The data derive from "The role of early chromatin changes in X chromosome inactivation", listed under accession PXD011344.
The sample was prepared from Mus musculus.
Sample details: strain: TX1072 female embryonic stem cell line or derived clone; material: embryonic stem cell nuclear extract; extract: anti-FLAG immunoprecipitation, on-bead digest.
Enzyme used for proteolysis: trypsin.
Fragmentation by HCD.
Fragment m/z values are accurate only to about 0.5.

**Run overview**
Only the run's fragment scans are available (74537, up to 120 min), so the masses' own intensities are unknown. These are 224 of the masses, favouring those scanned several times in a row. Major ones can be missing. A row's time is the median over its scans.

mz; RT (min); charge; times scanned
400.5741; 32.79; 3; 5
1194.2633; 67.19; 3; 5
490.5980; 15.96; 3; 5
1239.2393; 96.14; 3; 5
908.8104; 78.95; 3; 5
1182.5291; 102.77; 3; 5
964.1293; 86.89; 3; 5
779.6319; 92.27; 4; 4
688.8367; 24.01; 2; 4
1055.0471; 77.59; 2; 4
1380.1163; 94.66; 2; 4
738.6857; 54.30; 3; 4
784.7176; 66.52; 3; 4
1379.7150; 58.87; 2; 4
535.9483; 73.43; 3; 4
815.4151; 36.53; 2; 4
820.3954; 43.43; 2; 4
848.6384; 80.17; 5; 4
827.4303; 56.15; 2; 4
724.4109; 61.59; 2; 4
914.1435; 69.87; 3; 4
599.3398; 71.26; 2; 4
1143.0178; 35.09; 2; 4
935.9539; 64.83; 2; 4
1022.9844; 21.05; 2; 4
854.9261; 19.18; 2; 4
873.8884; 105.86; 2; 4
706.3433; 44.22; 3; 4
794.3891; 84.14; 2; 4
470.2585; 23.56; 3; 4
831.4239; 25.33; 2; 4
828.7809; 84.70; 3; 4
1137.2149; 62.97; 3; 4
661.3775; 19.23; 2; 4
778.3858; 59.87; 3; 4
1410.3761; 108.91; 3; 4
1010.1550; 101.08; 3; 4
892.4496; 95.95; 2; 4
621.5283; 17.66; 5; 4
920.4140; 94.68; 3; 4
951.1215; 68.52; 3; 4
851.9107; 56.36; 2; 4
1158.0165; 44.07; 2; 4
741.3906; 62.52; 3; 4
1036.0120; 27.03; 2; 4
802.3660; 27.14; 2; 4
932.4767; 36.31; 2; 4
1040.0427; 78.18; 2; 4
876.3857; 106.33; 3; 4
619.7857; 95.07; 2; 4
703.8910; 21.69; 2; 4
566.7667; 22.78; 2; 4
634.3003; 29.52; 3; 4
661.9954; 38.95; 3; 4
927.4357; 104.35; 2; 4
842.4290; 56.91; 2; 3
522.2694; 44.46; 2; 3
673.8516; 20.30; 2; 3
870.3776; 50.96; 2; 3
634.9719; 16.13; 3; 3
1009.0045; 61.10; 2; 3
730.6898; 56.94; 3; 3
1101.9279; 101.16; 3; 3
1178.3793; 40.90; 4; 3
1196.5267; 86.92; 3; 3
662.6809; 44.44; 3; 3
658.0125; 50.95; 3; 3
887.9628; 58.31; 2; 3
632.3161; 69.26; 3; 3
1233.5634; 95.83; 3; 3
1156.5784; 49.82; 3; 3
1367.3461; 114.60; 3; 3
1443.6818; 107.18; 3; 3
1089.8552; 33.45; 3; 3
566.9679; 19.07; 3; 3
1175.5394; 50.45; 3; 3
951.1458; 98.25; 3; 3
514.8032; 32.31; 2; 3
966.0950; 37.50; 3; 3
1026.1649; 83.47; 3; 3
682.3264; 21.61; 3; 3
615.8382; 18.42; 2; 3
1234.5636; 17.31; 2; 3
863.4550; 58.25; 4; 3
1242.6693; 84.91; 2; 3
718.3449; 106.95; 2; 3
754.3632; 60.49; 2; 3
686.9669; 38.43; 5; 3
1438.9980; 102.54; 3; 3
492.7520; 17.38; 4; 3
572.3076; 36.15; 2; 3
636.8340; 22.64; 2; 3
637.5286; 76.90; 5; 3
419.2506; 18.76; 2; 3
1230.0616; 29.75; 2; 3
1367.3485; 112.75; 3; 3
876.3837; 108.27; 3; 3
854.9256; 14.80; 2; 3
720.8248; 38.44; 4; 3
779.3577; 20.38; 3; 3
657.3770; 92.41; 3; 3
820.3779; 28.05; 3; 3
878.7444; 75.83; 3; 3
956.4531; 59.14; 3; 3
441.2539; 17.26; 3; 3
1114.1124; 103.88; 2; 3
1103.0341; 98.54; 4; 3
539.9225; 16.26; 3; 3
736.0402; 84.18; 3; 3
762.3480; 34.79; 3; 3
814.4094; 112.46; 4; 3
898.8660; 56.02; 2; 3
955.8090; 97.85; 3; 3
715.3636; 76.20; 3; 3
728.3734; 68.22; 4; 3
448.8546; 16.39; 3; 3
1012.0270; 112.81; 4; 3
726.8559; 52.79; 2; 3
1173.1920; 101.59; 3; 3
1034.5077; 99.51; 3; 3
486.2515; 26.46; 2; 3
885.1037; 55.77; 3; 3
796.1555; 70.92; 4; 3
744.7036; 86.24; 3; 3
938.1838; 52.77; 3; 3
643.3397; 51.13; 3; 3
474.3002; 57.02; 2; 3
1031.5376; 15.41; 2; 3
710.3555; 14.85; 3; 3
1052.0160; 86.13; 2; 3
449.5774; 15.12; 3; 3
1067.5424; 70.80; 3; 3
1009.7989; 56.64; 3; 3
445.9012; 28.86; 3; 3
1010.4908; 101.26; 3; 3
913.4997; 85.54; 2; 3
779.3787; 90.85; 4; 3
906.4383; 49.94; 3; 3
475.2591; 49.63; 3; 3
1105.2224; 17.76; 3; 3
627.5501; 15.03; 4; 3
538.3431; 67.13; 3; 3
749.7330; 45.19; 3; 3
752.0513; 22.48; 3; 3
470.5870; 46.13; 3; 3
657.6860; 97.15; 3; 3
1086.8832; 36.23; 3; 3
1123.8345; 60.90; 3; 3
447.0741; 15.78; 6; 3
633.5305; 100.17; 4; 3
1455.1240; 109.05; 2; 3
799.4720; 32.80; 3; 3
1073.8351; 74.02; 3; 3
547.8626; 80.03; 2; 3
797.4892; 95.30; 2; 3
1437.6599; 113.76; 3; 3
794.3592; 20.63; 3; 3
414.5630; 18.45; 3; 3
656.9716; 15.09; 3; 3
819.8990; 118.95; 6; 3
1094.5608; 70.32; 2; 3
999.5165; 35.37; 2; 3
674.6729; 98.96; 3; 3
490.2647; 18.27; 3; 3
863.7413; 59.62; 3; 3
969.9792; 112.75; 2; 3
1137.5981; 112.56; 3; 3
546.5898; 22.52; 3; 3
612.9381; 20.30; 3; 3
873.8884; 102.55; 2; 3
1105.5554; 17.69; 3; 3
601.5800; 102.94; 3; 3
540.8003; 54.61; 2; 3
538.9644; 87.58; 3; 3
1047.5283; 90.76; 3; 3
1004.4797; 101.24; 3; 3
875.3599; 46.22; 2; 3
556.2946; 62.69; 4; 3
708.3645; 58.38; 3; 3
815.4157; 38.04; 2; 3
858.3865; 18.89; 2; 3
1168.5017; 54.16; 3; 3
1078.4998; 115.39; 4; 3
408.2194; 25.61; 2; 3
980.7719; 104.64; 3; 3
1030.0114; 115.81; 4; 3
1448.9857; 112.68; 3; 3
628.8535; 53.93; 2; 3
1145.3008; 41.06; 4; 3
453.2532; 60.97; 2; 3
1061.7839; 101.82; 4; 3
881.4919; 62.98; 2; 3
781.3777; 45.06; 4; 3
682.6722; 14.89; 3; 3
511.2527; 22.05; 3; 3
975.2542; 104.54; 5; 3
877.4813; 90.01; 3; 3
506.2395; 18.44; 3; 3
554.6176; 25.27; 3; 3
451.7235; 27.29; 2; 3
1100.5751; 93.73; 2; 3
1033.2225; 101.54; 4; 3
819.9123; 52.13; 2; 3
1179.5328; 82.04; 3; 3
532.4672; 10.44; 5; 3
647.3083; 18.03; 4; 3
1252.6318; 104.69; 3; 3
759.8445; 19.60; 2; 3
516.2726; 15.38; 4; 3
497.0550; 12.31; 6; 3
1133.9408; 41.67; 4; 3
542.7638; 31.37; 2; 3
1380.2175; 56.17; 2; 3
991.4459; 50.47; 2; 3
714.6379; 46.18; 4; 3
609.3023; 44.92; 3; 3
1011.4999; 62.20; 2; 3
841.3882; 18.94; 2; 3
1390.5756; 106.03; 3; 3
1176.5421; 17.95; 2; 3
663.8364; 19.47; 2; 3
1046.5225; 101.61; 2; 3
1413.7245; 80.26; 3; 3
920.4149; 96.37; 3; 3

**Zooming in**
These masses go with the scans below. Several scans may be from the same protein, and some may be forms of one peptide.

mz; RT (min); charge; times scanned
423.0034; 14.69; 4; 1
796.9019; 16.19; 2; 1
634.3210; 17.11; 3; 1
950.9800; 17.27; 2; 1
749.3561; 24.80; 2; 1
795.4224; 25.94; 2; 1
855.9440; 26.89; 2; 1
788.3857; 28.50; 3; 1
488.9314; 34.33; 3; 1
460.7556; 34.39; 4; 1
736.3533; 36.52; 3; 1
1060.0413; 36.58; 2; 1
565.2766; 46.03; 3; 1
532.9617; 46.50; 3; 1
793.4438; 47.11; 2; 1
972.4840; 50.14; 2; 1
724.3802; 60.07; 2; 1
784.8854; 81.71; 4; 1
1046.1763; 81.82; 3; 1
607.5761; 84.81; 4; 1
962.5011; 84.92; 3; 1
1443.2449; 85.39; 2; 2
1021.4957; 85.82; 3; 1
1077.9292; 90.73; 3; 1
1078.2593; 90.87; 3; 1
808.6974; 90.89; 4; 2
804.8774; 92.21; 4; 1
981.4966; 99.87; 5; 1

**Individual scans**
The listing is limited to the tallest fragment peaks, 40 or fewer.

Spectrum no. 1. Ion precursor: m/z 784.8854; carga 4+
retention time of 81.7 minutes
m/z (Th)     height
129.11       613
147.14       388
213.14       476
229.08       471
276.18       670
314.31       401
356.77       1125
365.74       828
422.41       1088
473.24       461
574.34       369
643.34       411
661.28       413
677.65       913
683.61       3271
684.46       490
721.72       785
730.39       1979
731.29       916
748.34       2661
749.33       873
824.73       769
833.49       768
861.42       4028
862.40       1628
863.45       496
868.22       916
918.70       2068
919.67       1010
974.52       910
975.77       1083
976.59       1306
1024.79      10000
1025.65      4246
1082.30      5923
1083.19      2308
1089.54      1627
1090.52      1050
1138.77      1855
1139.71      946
Ions assigned:
- 147.14: y1
- 276.18: y2
- 833.49: y7
- 824.73: y14 2+
- 868.22: y15 2+
- 918.70: y16 2+
- 1024.79: y18 2+
- 683.61: y18 3+
- 1082.30: y19 2+
- 721.72: y19 3+
- 1138.77: y20 2+
- 473.24: b5
- 574.34: b6
- 661.28: b7
- 748.34: b8
- 861.42: b9
- 974.52: b10
- 1089.54: b11
- 643.34: b7-H2O
- 730.39: b8-H2O
- 422.41: b9-H2O 2+
- 731.29: b8-H2O M+1
- 749.33: b8 M+1
- 862.40: b9 M+1
- 1090.52: b11 M+1
Peptide call: RGSGDTSSLIDPDTSLSELRESLSEVEEK, 99%

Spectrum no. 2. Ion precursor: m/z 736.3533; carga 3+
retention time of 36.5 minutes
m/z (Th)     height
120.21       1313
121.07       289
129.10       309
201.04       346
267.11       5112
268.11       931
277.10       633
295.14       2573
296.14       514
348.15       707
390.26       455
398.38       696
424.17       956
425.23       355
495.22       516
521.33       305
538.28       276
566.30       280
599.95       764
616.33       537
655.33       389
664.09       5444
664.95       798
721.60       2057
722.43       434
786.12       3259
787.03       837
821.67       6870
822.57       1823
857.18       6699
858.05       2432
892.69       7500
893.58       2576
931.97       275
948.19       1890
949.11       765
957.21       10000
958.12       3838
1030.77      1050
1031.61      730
Ions assigned:
- 390.26: y4
- 616.33: y6
- 599.95: y11 2+
- 664.09: y13 2+
- 721.60: y14 2+
- 786.12: y15 2+
- 821.67: y16 2+
- 857.18: y17 2+
- 892.69: y18 2+
- 957.21: y19 2+
- 1030.77: y20 2+
- 295.14: b2
- 424.17: b3
- 495.22: b4
- 566.30: b5
- 948.19: y19-H2O 2+
- 277.10: b2-H2O
- 267.11: a2
- 538.28: a5
- 120.21: immonium F
- 425.23: b3 M+1
Peptide call: FFEAAAEDGAGLQRQPETGGR, 99%

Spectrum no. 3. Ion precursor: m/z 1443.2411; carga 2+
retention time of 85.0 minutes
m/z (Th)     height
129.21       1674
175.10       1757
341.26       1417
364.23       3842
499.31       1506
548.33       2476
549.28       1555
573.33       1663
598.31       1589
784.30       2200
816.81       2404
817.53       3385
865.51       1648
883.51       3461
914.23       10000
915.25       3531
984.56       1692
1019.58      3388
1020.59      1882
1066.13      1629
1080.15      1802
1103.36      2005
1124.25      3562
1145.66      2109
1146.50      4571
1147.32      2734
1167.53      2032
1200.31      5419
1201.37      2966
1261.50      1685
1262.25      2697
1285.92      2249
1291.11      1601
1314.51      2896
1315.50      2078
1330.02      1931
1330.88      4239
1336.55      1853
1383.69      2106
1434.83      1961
Ions assigned:
- 175.10: y1
- 548.33: y4
- 1019.58: y8
- 1261.50: y22 2+
- 1330.02: y23 2+
- 364.23: b3
- 598.31: b5
- 784.30: b7
- 883.51: b8
- 984.56: b9
- 817.53: y14-H2O 2+
- 865.51: b8-H2O
- 499.31: a4
- 1020.59: y8 M+1
Peptide call: LLHYAGEVTYSVTGFLDKNNDLLFR, 90%

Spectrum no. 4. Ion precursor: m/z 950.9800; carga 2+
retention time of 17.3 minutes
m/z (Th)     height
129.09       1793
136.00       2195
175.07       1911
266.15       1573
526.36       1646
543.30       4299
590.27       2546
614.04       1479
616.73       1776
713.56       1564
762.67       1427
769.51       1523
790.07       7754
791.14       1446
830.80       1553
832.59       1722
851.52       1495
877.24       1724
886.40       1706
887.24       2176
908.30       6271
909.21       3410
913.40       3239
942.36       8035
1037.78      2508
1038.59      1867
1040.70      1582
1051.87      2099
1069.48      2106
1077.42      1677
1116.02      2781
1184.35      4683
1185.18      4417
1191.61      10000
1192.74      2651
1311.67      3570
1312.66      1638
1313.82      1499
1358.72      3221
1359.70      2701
Ions assigned:
- 175.07: y1
- 543.30: y5
- 1311.67: y13
- 713.56: y14 2+
- 590.27: b5
- 913.40: b8
- 1358.72: b13
- 526.36: y5-NH3
- 942.36: parent-H2O 2+
- 1312.66: y13 M+1
- 1359.70: b13 M+1
Peptide call: YGVRNPPEASASEPIASR, 90%

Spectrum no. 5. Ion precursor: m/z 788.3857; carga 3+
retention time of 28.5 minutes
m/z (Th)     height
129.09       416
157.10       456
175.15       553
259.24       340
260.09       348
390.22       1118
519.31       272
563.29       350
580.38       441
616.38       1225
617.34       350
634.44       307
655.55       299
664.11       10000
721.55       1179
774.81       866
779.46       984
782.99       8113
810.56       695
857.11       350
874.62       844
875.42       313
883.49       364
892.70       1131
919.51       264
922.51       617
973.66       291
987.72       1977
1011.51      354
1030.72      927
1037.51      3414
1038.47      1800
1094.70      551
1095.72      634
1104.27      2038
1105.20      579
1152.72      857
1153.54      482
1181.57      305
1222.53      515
Against scan 2, this peptide measures about 156.10 Da heavier. The peaks in common include that scan's y4, y6, y13 2+, y14 2+, y17 2+, y18 2+ and y20 2+. Moved by the same mass: scan 2's b3 to 580.38 (b4 here).
Ions assigned:
- 175.15: y1
- 390.22: y4
- 519.31: y5
- 260.09: y5 2+
- 616.38: y6
- 664.11: y13 2+
- 721.55: y14 2+
- 857.11: y17 2+
- 892.70: y18 2+
- 1030.72: y20 2+
- 1104.27: y21 2+
- 580.38: b4
- 922.51: b8
- 1037.51: b9
- 1222.53: b12
- 810.56: b15 2+
- 874.62: b16 2+
- 987.72: b18 2+
- 157.10: y1-H2O
- 1011.51: y9-NH3
- 563.29: b4-NH3
- 634.44: b5-NH3
- 129.09: a1
- 617.34: y6 M+1
- 1038.47: b9 M+1
Peptide call: RFFEAAAEDGAGLQRQPETGGR, 99%

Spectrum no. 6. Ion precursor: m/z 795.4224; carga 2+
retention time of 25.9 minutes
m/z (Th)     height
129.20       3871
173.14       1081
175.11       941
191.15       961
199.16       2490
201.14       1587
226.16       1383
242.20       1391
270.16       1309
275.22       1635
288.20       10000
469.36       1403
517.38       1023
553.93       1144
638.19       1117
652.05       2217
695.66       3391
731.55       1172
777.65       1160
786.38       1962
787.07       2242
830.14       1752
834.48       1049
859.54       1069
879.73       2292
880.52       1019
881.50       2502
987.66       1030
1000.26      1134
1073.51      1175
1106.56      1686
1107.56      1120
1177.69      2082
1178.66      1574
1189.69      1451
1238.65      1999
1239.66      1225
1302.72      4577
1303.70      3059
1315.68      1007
Ions assigned:
- 275.22: y2
- 517.38: y4
- 859.54: y7
- 987.66: y8
- 1189.69: y10
- 1302.72: y11
- 652.05: y11 2+
- 695.66: y12 2+
- 201.14: b2
- 288.20: b3
- 1073.51: b10
- 1315.68: b12
- 129.20: y1-H2O
- 270.16: b3-H2O
- 173.14: a2
- 786.38: parent-H2O 2+
- 1303.70: y11 M+1
Peptide call: AESLSDKLNDLEKK, 99%

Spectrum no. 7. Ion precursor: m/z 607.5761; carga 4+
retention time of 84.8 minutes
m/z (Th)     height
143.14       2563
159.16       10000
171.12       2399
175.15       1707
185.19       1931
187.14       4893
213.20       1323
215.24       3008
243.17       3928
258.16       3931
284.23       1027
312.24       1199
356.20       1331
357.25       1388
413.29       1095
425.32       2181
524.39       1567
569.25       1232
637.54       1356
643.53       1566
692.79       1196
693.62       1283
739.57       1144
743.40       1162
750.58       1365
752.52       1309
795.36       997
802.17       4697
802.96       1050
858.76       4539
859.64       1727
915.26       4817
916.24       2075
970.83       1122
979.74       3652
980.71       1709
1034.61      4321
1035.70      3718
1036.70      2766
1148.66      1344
Ions assigned:
- 175.15: y1
- 312.24: y2
- 425.32: y3
- 213.20: y3 2+
- 524.39: y4
- 637.54: y5
- 752.52: y6
- 1034.61: y9
- 1148.66: y10
- 643.53: y11 2+
- 692.79: y12 2+
- 750.58: y13 2+
- 802.17: y14 2+
- 858.76: y15 2+
- 915.26: y16 2+
- 979.74: y17 2+
- 187.14: b2
- 258.16: b3
- 357.25: b4
- 413.29: b8 2+
- 159.16: a2
Peptide call: SVAVLELICDVHNPGQDLVIHR, 99%

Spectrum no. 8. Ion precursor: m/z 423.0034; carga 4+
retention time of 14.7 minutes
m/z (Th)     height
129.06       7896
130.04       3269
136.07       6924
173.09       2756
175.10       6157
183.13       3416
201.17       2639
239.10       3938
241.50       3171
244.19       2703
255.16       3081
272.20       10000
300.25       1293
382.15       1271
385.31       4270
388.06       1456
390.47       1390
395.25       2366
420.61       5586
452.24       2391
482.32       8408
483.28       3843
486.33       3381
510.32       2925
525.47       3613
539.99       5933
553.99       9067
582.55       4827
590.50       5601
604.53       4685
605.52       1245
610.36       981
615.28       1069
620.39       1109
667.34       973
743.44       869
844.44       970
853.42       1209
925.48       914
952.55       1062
Ions assigned:
- 175.10: y1
- 272.20: y2
- 385.31: y3
- 482.32: y4
- 129.06: b2 2+
- 452.24: b4
- 525.47: b10 2+
- 553.99: b11 2+
- 604.53: b12 2+
- 510.32: y10-H2O 2+
- 610.36: y12-H2O 2+
Peptide call: VRPVLSRPGSGTPLPR, 99%

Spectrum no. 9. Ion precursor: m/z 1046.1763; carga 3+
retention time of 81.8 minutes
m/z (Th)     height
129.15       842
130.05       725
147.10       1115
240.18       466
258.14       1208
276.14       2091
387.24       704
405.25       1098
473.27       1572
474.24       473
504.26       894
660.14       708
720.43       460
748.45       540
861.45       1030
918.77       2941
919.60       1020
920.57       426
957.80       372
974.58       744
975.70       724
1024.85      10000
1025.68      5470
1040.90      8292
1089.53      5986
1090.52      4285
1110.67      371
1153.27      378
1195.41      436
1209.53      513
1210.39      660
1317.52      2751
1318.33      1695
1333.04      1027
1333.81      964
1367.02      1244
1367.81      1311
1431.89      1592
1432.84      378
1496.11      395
Same neutral mass as scan 1, in a different charge state and at about the same time. Shared peaks include scan 1's b8, b9, b10, b11, y1, y2, y16 2+ and y18 2+.
Ions assigned:
- 147.10: y1
- 276.14: y2
- 405.25: y3
- 504.26: y4
- 720.43: y6
- 660.14: y11 2+
- 918.77: y16 2+
- 1024.85: y18 2+
- 1195.41: y21 2+
- 1333.04: y24 2+
- 473.27: b5
- 748.45: b8
- 861.45: b9
- 974.58: b10
- 1089.53: b11
- 1209.53: b23 2+
- 1317.52: b25 2+
- 1367.02: b26 2+
- 258.14: y2-H2O
- 387.24: y3-H2O
- 129.15: a1 or y1-H2O
- 474.24: b5 M+1
- 1090.52: b11 M+1
Peptide call: RGSGDTSSLIDPDTSLSELRESLSEVEEK, 99%

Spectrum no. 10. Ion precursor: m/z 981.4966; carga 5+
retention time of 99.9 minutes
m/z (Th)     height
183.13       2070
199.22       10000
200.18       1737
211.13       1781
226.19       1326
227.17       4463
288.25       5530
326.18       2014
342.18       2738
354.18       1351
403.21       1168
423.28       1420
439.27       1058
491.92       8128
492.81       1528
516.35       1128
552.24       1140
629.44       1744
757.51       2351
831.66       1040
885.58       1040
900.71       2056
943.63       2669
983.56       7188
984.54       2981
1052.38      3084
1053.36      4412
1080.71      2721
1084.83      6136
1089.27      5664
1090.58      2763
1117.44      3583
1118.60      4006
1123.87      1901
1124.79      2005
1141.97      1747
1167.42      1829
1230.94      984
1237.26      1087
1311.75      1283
Ions assigned: none made
Peptide call: no reliable match

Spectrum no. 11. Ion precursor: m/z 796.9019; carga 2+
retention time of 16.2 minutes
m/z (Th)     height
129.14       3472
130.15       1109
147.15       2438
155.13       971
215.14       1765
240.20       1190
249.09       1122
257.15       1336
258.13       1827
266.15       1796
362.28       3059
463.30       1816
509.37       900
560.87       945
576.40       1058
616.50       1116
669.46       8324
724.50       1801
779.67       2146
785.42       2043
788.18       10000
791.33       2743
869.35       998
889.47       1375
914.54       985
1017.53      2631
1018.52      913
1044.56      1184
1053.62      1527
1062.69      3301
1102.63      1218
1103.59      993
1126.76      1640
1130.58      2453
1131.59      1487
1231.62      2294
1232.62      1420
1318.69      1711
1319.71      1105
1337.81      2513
Ions assigned:
- 147.15: y1
- 362.28: y3
- 463.30: y4
- 576.40: y5
- 560.87: y9 2+
- 889.47: b7
- 1017.53: b8
- 509.37: b8 2+
- 1130.58: b9
- 1231.62: b10
- 1318.69: b11
- 129.14: y1-H2O
- 257.15: y2-H2O
- 258.13: y2-NH3
- 215.14: a2
- 616.50: b10 2+ or y10-H2O 2+
- 1102.63: y9-H2O or a9
- 788.18: parent-H2O 2+
- 1018.52: b8 M+1
- 1131.59: b9 M+1
- 1319.71: b11 M+1
Peptide call: EITEREMQLTSQK, 99%

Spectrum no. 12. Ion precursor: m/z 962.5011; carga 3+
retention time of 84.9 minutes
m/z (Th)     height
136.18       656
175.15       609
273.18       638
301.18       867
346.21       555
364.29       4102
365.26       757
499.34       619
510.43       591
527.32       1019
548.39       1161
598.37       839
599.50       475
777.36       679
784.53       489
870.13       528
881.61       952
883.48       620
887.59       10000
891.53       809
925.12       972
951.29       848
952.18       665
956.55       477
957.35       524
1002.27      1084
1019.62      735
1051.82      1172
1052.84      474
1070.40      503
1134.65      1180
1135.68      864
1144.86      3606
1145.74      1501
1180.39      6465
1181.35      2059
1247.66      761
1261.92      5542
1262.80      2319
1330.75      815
The same neutral mass as scan 3, at another charge and at about the same time. Shared peaks include scan 3's b3, b5, b7, b8, y1, y4, y8 and y22 2+.
Ions assigned:
- 175.15: y1
- 548.39: y4
- 777.36: y6
- 891.53: y7
- 1019.62: y8
- 510.43: y8 2+
- 1134.65: y9
- 1247.66: y10
- 870.13: y15 2+
- 951.29: y16 2+
- 1002.27: y17 2+
- 1051.82: y18 2+
- 1144.86: y20 2+
- 1180.39: y21 2+
- 1261.92: y22 2+
- 887.59: y23 3+
- 364.29: b3
- 527.32: b4
- 598.37: b5
- 784.53: b7
- 883.48: b8
- 346.21: b3-H2O
- 499.34: a4
- 925.12: b17-H2O 2+ or y24 3+
- 136.18: immonium Y
- 365.26: b3 M+1
- 1135.68: y9 M+1
Peptide call: LLHYAGEVTYSVTGFLDKNNDLLFR, 99%

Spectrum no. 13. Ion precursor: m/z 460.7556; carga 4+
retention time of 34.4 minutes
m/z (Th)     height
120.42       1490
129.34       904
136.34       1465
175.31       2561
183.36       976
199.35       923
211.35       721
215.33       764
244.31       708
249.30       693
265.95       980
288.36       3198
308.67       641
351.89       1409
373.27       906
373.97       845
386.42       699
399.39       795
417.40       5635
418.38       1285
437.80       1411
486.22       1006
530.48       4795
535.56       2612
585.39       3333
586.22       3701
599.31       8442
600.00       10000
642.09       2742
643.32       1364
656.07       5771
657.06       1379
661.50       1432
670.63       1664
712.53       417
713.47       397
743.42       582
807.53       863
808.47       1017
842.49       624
Ions assigned:
- 175.31: y1
- 288.36: y2
- 417.40: y3
- 530.48: y4
- 265.95: y4 2+
- 670.63: y12 2+
- 585.39: y16 3+
- 244.31: b2
- 599.31: b12 2+
- 656.07: b13 2+
- 437.80: b13 3+
- 712.53: b14 2+
- 399.39: y3-H2O
- 661.50: y12-H2O 2+
- 386.42: a4
- 418.38: y3 M+1
Peptide call: SRGLSPGRAGEELIELR, 99%

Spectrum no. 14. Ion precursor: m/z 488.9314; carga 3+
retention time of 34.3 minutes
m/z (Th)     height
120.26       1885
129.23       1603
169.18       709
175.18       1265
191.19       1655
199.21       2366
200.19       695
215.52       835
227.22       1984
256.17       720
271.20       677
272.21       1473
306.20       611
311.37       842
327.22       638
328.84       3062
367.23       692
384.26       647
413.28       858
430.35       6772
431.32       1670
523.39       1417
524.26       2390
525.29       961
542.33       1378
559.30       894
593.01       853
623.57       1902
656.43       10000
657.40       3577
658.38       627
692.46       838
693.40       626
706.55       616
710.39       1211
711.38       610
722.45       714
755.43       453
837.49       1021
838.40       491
Ions assigned:
- 175.18: y1
- 430.35: y4
- 559.30: y5
- 656.43: y6
- 328.84: y6 2+
- 755.43: y7
- 200.19: b2
- 271.20: b3
- 384.26: b4
- 542.33: b6
- 710.39: b8
- 413.28: y4-NH3
- 367.23: b4-NH3
- 524.26: b6-H2O
- 311.37: b7-H2O 2+
- 692.46: b8-H2O
- 431.32: y4 M+1
- 657.40: y6 M+1
- 711.38: b8 M+1
Peptide call: QAALASPAVPEPSAR, 99%

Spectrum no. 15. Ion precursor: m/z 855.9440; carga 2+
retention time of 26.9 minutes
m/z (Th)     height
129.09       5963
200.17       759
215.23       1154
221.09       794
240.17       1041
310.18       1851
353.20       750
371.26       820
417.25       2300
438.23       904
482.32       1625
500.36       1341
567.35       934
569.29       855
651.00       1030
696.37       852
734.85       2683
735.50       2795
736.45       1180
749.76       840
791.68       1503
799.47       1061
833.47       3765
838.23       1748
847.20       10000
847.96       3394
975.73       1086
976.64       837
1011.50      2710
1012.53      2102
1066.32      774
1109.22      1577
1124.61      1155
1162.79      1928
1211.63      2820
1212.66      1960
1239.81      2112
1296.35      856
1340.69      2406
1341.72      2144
Ions assigned:
- 310.18: y2
- 438.23: y3
- 567.35: y4
- 696.37: y5
- 1011.50: y8
- 1124.61: y9
- 1211.63: y10
- 1340.69: y11
- 734.85: y12 2+
- 791.68: y13 2+
- 371.26: b3
- 500.36: b4
- 129.09: y1-H2O
- 353.20: b3-H2O
- 482.32: b4-H2O
- 569.29: b5-H2O
- 215.23: a2
- 847.20: parent-H2O 2+
- 1012.53: y8 M+1
- 1212.66: y10 M+1
- 1341.72: y11 M+1
Peptide call: ELKESLSEVEEKYK, 99%

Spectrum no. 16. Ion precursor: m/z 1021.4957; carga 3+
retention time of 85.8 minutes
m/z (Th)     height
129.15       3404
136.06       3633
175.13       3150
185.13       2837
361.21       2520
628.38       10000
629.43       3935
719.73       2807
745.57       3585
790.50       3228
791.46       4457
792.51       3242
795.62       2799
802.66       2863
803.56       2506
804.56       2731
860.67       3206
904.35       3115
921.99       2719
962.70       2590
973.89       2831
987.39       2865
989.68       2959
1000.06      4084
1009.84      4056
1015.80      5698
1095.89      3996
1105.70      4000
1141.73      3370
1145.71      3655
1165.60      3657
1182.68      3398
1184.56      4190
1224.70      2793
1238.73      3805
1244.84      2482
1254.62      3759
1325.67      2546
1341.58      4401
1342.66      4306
Ions assigned:
- 175.13: y1
- 1224.70: y12
- 1325.67: y13
- 987.39: y19 2+
- 1145.71: y22 2+
- 973.89: y28 3+
- 719.73: b14 2+
Peptide call: AAVSCRPSTSECNMGNKTGAAAPVMEPILR as its M+1 isotope, 55%; alternatively TTTYTQGVPQNQGDLEYQM(ox)STTARAKR as its M+1 isotope, 10%; alternatively something unlisted, 35%
The evidence is split between these peptides.

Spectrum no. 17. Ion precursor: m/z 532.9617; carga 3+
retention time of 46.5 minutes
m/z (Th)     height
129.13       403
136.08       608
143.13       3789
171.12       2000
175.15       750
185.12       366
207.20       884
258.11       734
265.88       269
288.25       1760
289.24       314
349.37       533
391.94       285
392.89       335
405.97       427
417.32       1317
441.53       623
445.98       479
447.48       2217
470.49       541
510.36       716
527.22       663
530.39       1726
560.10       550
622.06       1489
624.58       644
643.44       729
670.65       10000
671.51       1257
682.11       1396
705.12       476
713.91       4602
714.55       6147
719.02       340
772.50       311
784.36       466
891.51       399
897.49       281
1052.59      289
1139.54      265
Against scan 13, this peptide measures about 243.13 Da lighter. Recurring here: scan 13's y1, y2, y3, y4, y4 2+ and y12 2+.
Ions assigned:
- 175.15: y1
- 288.25: y2
- 417.32: y3
- 530.39: y4
- 265.88: y4 2+
- 643.44: y5
- 772.50: y6
- 622.06: y11 2+
- 670.65: y12 2+
- 447.48: y12 3+
- 713.91: y13 2+
- 171.12: b2
- 258.11: b3
- 143.13: a2
Peptide call: GLSPGRAGEELIELR, 99%

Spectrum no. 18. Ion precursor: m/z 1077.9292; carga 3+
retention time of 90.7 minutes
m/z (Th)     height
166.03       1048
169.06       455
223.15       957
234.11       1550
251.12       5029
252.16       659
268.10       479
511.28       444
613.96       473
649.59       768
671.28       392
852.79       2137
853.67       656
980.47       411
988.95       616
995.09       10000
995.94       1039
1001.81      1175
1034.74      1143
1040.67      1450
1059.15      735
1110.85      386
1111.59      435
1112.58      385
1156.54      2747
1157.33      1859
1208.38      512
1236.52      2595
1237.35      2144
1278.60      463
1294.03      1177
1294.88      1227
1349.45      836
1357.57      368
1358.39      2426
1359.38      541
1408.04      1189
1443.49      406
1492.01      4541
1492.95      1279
Ions assigned:
- 613.96: y10 2+
- 649.59: y11 2+
- 852.79: y15 2+
- 1001.81: y18 2+
- 1156.54: y21 2+
- 1236.52: y23 2+
- 1294.03: y24 2+
- 1357.57: y25 2+
- 1040.67: y29 3+
- 251.12: b2
- 1111.59: y9-H2O
- 234.11: b2-NH3
- 223.15: a2
Peptide call: LHPAVQDGCPVLGQLPPLVAPSLLEQEVRR, 90%

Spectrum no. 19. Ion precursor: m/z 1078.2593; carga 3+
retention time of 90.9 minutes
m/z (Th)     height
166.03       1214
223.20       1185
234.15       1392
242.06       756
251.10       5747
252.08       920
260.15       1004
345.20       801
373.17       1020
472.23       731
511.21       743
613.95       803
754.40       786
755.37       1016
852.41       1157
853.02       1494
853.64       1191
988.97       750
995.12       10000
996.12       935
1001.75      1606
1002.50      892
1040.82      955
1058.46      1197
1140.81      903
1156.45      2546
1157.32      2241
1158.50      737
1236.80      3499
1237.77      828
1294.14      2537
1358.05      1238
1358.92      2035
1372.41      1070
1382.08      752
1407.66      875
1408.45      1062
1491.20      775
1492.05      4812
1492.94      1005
Ions assigned:
- 613.95: y10 2+
- 755.37: y13 2+
- 852.41: y15 2+
- 1002.50: y18 2+
- 1058.46: y19 2+
- 1156.45: y21 2+
- 1236.80: y23 2+
- 1294.14: y24 2+
- 1358.05: y25 2+
- 1407.66: y26 2+
- 1492.05: y28 2+
- 1040.82: y29 3+
- 251.10: b2
- 260.15: b5 2+
- 988.97: y28-H2O 3+
- 853.64: b17-H2O 2+
- 223.20: a2
- 995.12: y28 3+ or b20-H2O 2+
Peptide call: LHPAVQDGCPVLGQ(deam)LPPLVAPSLLEQEVRR, 35%; alternatively LHPAVQDGCPVLGQLPPLVAPSLLEQ(deam)EVRR, 30%; alternatively something unlisted, 35%
The peaks do not settle the modification site.

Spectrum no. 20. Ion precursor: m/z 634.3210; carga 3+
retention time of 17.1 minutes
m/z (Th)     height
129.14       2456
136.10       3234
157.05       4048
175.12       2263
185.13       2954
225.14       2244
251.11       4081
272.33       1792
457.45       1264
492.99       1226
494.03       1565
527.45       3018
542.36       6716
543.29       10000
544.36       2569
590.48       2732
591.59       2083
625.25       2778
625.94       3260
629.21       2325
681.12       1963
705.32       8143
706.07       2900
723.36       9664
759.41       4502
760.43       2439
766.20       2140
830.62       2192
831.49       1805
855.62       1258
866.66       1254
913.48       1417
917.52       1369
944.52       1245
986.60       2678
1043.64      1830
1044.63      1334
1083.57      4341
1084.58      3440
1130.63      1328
Same neutral mass as scan 4, in a different charge state and at about the same time. Shared peaks include scan 4's b5, b8, y1 and y5.
Ions assigned:
- 175.12: y1
- 543.29: y5
- 272.33: y5 2+
- 759.41: y7
- 830.62: y8
- 917.52: y9
- 590.48: b5
- 913.48: b8
- 457.45: b8 2+
- 492.99: b9 2+
- 157.05: y1-H2O
- 527.45: b10-H2O 2+
- 136.10: immonium Y
- 544.36: y5 M+1
- 760.43: y7 M+1
Peptide call: YGVRNPPEASASEPIASR, 90%

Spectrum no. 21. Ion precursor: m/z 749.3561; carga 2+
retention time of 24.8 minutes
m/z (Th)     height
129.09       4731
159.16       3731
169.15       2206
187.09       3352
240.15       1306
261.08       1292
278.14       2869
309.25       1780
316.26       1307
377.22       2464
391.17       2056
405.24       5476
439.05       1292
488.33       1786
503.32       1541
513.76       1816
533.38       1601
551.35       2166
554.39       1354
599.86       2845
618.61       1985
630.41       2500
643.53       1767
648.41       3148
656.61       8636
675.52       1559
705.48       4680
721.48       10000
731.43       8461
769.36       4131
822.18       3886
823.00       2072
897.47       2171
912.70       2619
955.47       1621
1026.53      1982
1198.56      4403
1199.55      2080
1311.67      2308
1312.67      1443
Ions assigned:
- 278.14: y2
- 554.39: y4
- 769.36: y6
- 897.47: y7
- 1026.53: y8
- 513.76: y8 2+
- 1198.56: y10
- 599.86: y10 2+
- 1311.67: y11
- 656.61: y11 2+
- 187.09: b2
- 261.08: y2-NH3
- 169.15: b2-H2O
- 159.16: a2
- 1199.55: y10 M+1
- 1312.67: y11 M+1
Peptide call: SVLGDEKSQFECR, 99%

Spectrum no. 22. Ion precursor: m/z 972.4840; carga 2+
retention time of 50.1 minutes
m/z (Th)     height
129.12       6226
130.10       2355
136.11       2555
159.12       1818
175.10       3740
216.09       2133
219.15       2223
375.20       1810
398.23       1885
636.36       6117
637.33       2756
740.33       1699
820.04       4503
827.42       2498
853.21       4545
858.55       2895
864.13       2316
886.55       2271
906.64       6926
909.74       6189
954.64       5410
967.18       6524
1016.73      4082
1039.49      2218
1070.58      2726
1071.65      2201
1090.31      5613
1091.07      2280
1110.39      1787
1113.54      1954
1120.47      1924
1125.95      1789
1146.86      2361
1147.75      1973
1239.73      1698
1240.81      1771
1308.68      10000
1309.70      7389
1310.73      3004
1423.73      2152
Ions assigned:
- 175.10: y1
- 1110.39: y9
- 1308.68: y11
- 1423.73: y12
- 820.04: y14 2+
- 219.15: b2
- 636.36: b6
- 375.20: b4-H2O
- 637.33: b6 M+1
- 1309.70: y11 M+1
Peptide call: FASSKDPTISQTFMLDR, 90%

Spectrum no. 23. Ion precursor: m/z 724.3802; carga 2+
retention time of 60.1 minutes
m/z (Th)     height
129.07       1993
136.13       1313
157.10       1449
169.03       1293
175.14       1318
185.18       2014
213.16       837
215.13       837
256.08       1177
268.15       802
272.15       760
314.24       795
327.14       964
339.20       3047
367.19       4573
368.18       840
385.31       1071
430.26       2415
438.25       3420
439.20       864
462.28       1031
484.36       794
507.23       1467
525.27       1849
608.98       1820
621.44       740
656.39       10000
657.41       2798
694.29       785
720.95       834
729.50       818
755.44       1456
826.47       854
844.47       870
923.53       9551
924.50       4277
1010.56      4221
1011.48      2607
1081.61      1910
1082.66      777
Relative to scan 14, the neutral mass is about 17.03 Da lighter. Shared peaks include scan 14's y1, y4, y6 and y7. Moved by the same mass: scan 14's b4 to 367.19, b6 to 525.27.
Ions assigned:
- 175.14: y1
- 430.26: y4
- 656.39: y6
- 755.44: y7
- 826.47: y8
- 923.53: y9
- 462.28: y9 2+
- 1010.56: y10
- 1081.61: y11
- 367.19: b4
- 438.25: b5
- 525.27: b6
- 157.10: y1-H2O
- 507.23: b6-H2O
- 339.20: a4
- 368.18: b4 M+1
- 439.20: b5 M+1
- 657.41: y6 M+1
- 924.50: y9 M+1
- 1011.48: y10 M+1
- 1082.66: y11 M+1
Peptide call: (pyro)-QAALASPAVPEPSAR, 99%

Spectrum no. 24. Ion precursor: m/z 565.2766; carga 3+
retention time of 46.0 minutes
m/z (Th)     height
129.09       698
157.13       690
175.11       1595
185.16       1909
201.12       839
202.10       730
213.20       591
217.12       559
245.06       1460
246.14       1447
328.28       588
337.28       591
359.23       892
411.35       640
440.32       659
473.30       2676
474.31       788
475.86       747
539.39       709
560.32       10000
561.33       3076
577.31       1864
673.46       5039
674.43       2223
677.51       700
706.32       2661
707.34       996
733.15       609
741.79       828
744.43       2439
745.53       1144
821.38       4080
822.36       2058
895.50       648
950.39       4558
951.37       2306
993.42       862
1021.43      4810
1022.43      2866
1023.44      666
Ions assigned:
- 175.11: y1
- 246.14: y2
- 359.23: y3
- 473.30: y4
- 560.32: y5
- 673.46: y6
- 337.28: y6 2+
- 744.43: y7
- 577.31: b5
- 706.32: b6
- 821.38: b7
- 411.35: b7 2+
- 950.39: b8
- 475.86: b8 2+
- 1021.43: b9
- 157.13: y1-H2O
- 201.12: b3-H2O 2+
- 993.42: a9
- 474.31: y4 M+1
- 561.33: y5 M+1
- 674.43: y6 M+1
- 707.34: b6 M+1
- 745.53: y7 M+1
- 822.36: b7 M+1
- 951.37: b8 M+1
- 1022.43: b9 M+1
Peptide call: DRFSAEDEALSNIAR, 99%

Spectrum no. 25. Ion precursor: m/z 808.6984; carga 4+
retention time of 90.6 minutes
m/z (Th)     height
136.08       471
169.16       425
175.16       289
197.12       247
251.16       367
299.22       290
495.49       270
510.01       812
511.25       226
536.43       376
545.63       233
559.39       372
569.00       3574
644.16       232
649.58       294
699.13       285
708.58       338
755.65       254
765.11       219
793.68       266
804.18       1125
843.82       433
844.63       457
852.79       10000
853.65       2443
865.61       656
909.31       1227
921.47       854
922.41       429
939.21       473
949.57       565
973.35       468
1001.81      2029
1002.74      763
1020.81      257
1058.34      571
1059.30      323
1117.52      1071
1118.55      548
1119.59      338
Same neutral mass as scan 18, at another charge and at about the same time. Shared peaks include that scan's b2, y15 2+ and y18 2+.
Ions assigned:
- 175.16: y1
- 559.39: y4
- 755.65: y13 2+
- 852.79: y15 2+
- 569.00: y15 3+
- 909.31: y16 2+
- 973.35: y17 2+
- 1001.81: y18 2+
- 1058.34: y19 2+
- 251.16: b2
- 921.47: b9
- 510.01: b10 2+
- 1117.52: b11
- 708.58: b14 2+
- 765.11: b15 2+
- 922.41: b9 M+1
- 1118.55: b11 M+1
Peptide call: LHPAVQDGCPVLGQLPPLVAPSLLEQEVRR, 90%

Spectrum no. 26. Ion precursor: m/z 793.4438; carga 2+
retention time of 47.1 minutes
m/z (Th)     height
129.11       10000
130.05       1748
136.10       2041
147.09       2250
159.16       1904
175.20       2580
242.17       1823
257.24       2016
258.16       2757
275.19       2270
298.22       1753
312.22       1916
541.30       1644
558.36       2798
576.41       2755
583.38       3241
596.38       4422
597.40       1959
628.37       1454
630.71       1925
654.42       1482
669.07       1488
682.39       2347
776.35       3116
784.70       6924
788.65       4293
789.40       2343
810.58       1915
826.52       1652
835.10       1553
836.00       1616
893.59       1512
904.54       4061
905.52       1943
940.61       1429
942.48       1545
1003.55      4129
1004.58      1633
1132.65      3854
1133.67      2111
Ions assigned:
- 147.09: y1
- 275.19: y2
- 576.41: y5
- 776.35: y7
- 904.54: y8
- 1003.55: y9
- 1132.65: y10
- 583.38: b5
- 682.39: b6
- 810.58: b7
- 129.11: y1-H2O
- 257.24: y2-H2O
- 258.16: y2-NH3
- 558.36: y5-H2O
- 893.59: b8-H2O
- 298.22: a3
- 654.42: a6
- 784.70: parent-H2O 2+
- 905.52: y8 M+1
- 1004.58: y9 M+1
- 1133.67: y10 M+1
Peptide call: (pyro)-QTLKEVQTVTSIQK, 99%

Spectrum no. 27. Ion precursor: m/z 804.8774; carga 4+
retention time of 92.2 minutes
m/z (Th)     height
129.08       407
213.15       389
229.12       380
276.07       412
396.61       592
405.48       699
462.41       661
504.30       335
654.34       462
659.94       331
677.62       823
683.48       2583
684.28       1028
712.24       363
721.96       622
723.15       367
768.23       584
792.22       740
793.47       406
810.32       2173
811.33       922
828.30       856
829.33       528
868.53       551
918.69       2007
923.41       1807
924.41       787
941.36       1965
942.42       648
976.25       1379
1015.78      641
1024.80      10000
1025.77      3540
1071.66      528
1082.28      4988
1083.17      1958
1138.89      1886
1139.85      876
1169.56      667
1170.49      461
Compared with scan 1, this peptide measures about 79.97 Da heavier. The peaks in common include scan 1's y2, y16 2+, y18 2+, y18 3+, y19 2+, y19 3+ and y20 2+. Shifted by that mass: scan 1's b6 to 654.34, b8 to 828.30, b9 to 941.36, b11 to 1169.56.
Ions assigned:
- 276.07: y2
- 504.30: y4
- 659.94: y11 2+
- 918.69: y16 2+
- 976.25: y17 2+
- 1024.80: y18 2+
- 683.48: y18 3+
- 1082.28: y19 2+
- 721.96: y19 3+
- 1138.89: y20 2+
- 654.34: b6
- 828.30: b8
- 941.36: b9
- 1169.56: b11
- 677.62: y18-H2O 3+
- 810.32: b8-H2O
- 923.41: b9-H2O
- 1071.66: b11-H3PO4
- 829.33: b8 M+1
- 942.42: b9 M+1
- 1170.49: b11 M+1
Peptide call: RGS(ph)GDTSSLIDPDTSLSELRESLSEVEEK, 65%; alternatively RGSGDT(ph)SSLIDPDTSLSELRESLSEVEEK, 15%; alternatively RGSGDTS(ph)SLIDPDTSLSELRESLSEVEEK, 10%; alternatively something unlisted, 10%
The peaks do not settle the modification site.

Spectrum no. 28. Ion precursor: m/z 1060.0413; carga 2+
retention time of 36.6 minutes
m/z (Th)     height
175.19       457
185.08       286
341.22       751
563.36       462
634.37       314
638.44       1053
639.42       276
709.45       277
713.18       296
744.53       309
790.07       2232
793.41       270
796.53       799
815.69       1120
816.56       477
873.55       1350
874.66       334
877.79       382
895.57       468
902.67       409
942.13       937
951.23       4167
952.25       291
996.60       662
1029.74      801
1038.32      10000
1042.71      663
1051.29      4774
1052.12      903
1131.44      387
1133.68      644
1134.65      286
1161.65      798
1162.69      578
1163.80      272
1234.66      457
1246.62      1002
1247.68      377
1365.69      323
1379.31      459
Relative to scan 24, the neutral mass is about 425.26 Da heavier. Recurring here: scan 24's y1 and y7. Moved by the same mass: scan 24's b6 to 1131.44 (b10 here), b7 to 1246.62 (b11 here).
Ions assigned:
- 175.19: y1
- 744.53: y7
- 873.55: y8
- 638.44: y12 2+
- 790.07: y14 2+
- 1131.44: b10
- 1246.62: b11
- 341.22: y3-H2O
- 902.67: y16-H2O 2+
- 1051.29: parent-H2O 2+
- 874.66: y8 M+1
- 1247.68: b11 M+1
Peptide call: TPVKDRFSAEDEALSNIAR, 90%

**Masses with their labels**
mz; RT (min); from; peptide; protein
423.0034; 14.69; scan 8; VRPVLSRPGSGTPLPR; Misp3
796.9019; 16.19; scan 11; EITEREMQLTSQK; Cit
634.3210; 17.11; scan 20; YGVRNPPEASASEPIASR; Cit
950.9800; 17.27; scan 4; YGVRNPPEASASEPIASR; Cit
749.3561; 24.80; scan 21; SVLGDEKSQFECR; Cit
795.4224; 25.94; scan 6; AESLSDKLNDLEKK; Cit
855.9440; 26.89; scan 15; ELKESLSEVEEKYK; a variant or close relative of Lrrfip2
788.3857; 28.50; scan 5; RFFEAAAEDGAGLQRQPETGGR; Misp3
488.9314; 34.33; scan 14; QAALASPAVPEPSAR; Misp3
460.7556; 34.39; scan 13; SRGLSPGRAGEELIELR; Misp3
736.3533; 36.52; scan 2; FFEAAAEDGAGLQRQPETGGR; Misp3
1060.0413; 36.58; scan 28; TPVKDRFSAEDEALSNIAR; Lrrfip2
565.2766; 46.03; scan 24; DRFSAEDEALSNIAR; Lrrfip2
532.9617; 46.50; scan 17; GLSPGRAGEELIELR; Misp3
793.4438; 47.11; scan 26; (pyro)-QTLKEVQTVTSIQK; Nemf
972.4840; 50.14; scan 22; FASSKDPTISQTFMLDR; Gtf3c4
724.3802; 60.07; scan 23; (pyro)-QAALASPAVPEPSAR; Misp3
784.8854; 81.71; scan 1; RGSGDTSSLIDPDTSLSELRESLSEVEEK; Lrrfip2
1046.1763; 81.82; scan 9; RGSGDTSSLIDPDTSLSELRESLSEVEEK; Lrrfip2
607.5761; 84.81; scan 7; SVAVLELICDVHNPGQDLVIHR; Gtf3c4
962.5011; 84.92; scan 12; LLHYAGEVTYSVTGFLDKNNDLLFR; Myo1c
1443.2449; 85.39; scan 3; LLHYAGEVTYSVTGFLDKNNDLLFR; Myo1c
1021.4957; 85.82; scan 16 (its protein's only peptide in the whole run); AAVSCRPSTSECNMGNKTGAAAPVMEPILR as its M+1 isotope (uncertain); Dmrtc1c2, if the peptide is right (rests on one peptide)
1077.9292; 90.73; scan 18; LHPAVQDGCPVLGQLPPLVAPSLLEQEVRR; Misp3
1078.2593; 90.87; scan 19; LHPAVQDGCPVLGQ(deam)LPPLVAPSLLEQEVRR (only a guess); Misp3, if the peptide is right
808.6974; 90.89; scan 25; LHPAVQDGCPVLGQLPPLVAPSLLEQEVRR; Misp3
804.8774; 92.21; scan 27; RGS(ph)GDTSSLIDPDTSLSELRESLSEVEEK (site uncertain); Lrrfip2
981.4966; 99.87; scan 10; not assigned; -

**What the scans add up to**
- Scans 1, 9, 15, 24, 27 and 28: 4 peptides of Leucine-rich repeat flightless-interacting protein 2 (Lrrfip2, Q91WK0) or of its close relatives.
- Scans 2, 5, 8, 13, 14, 17, 18, 23 and 25: 7 peptides of MISP family member 3 (Misp3, A0A087WQ89). These scans cover residues 22-54, 76-90 and 101-152 of its 206 residues. Scan 19 may belong here too.
- Scans 4, 6, 11, 20 and 21: 4 peptides of Citron Rho-interacting kinase (Cit, P49025). These scans cover residues 6-23, 1038-1050, 1089-1101 and 1155-1168 of its 2055 residues.
- Scans 7 and 22: 2 peptides of General transcription factor 3C polypeptide 4 (Gtf3c4, Q8BMQ2). These scans cover residues 81-102 and 129-145 of its 817 residues.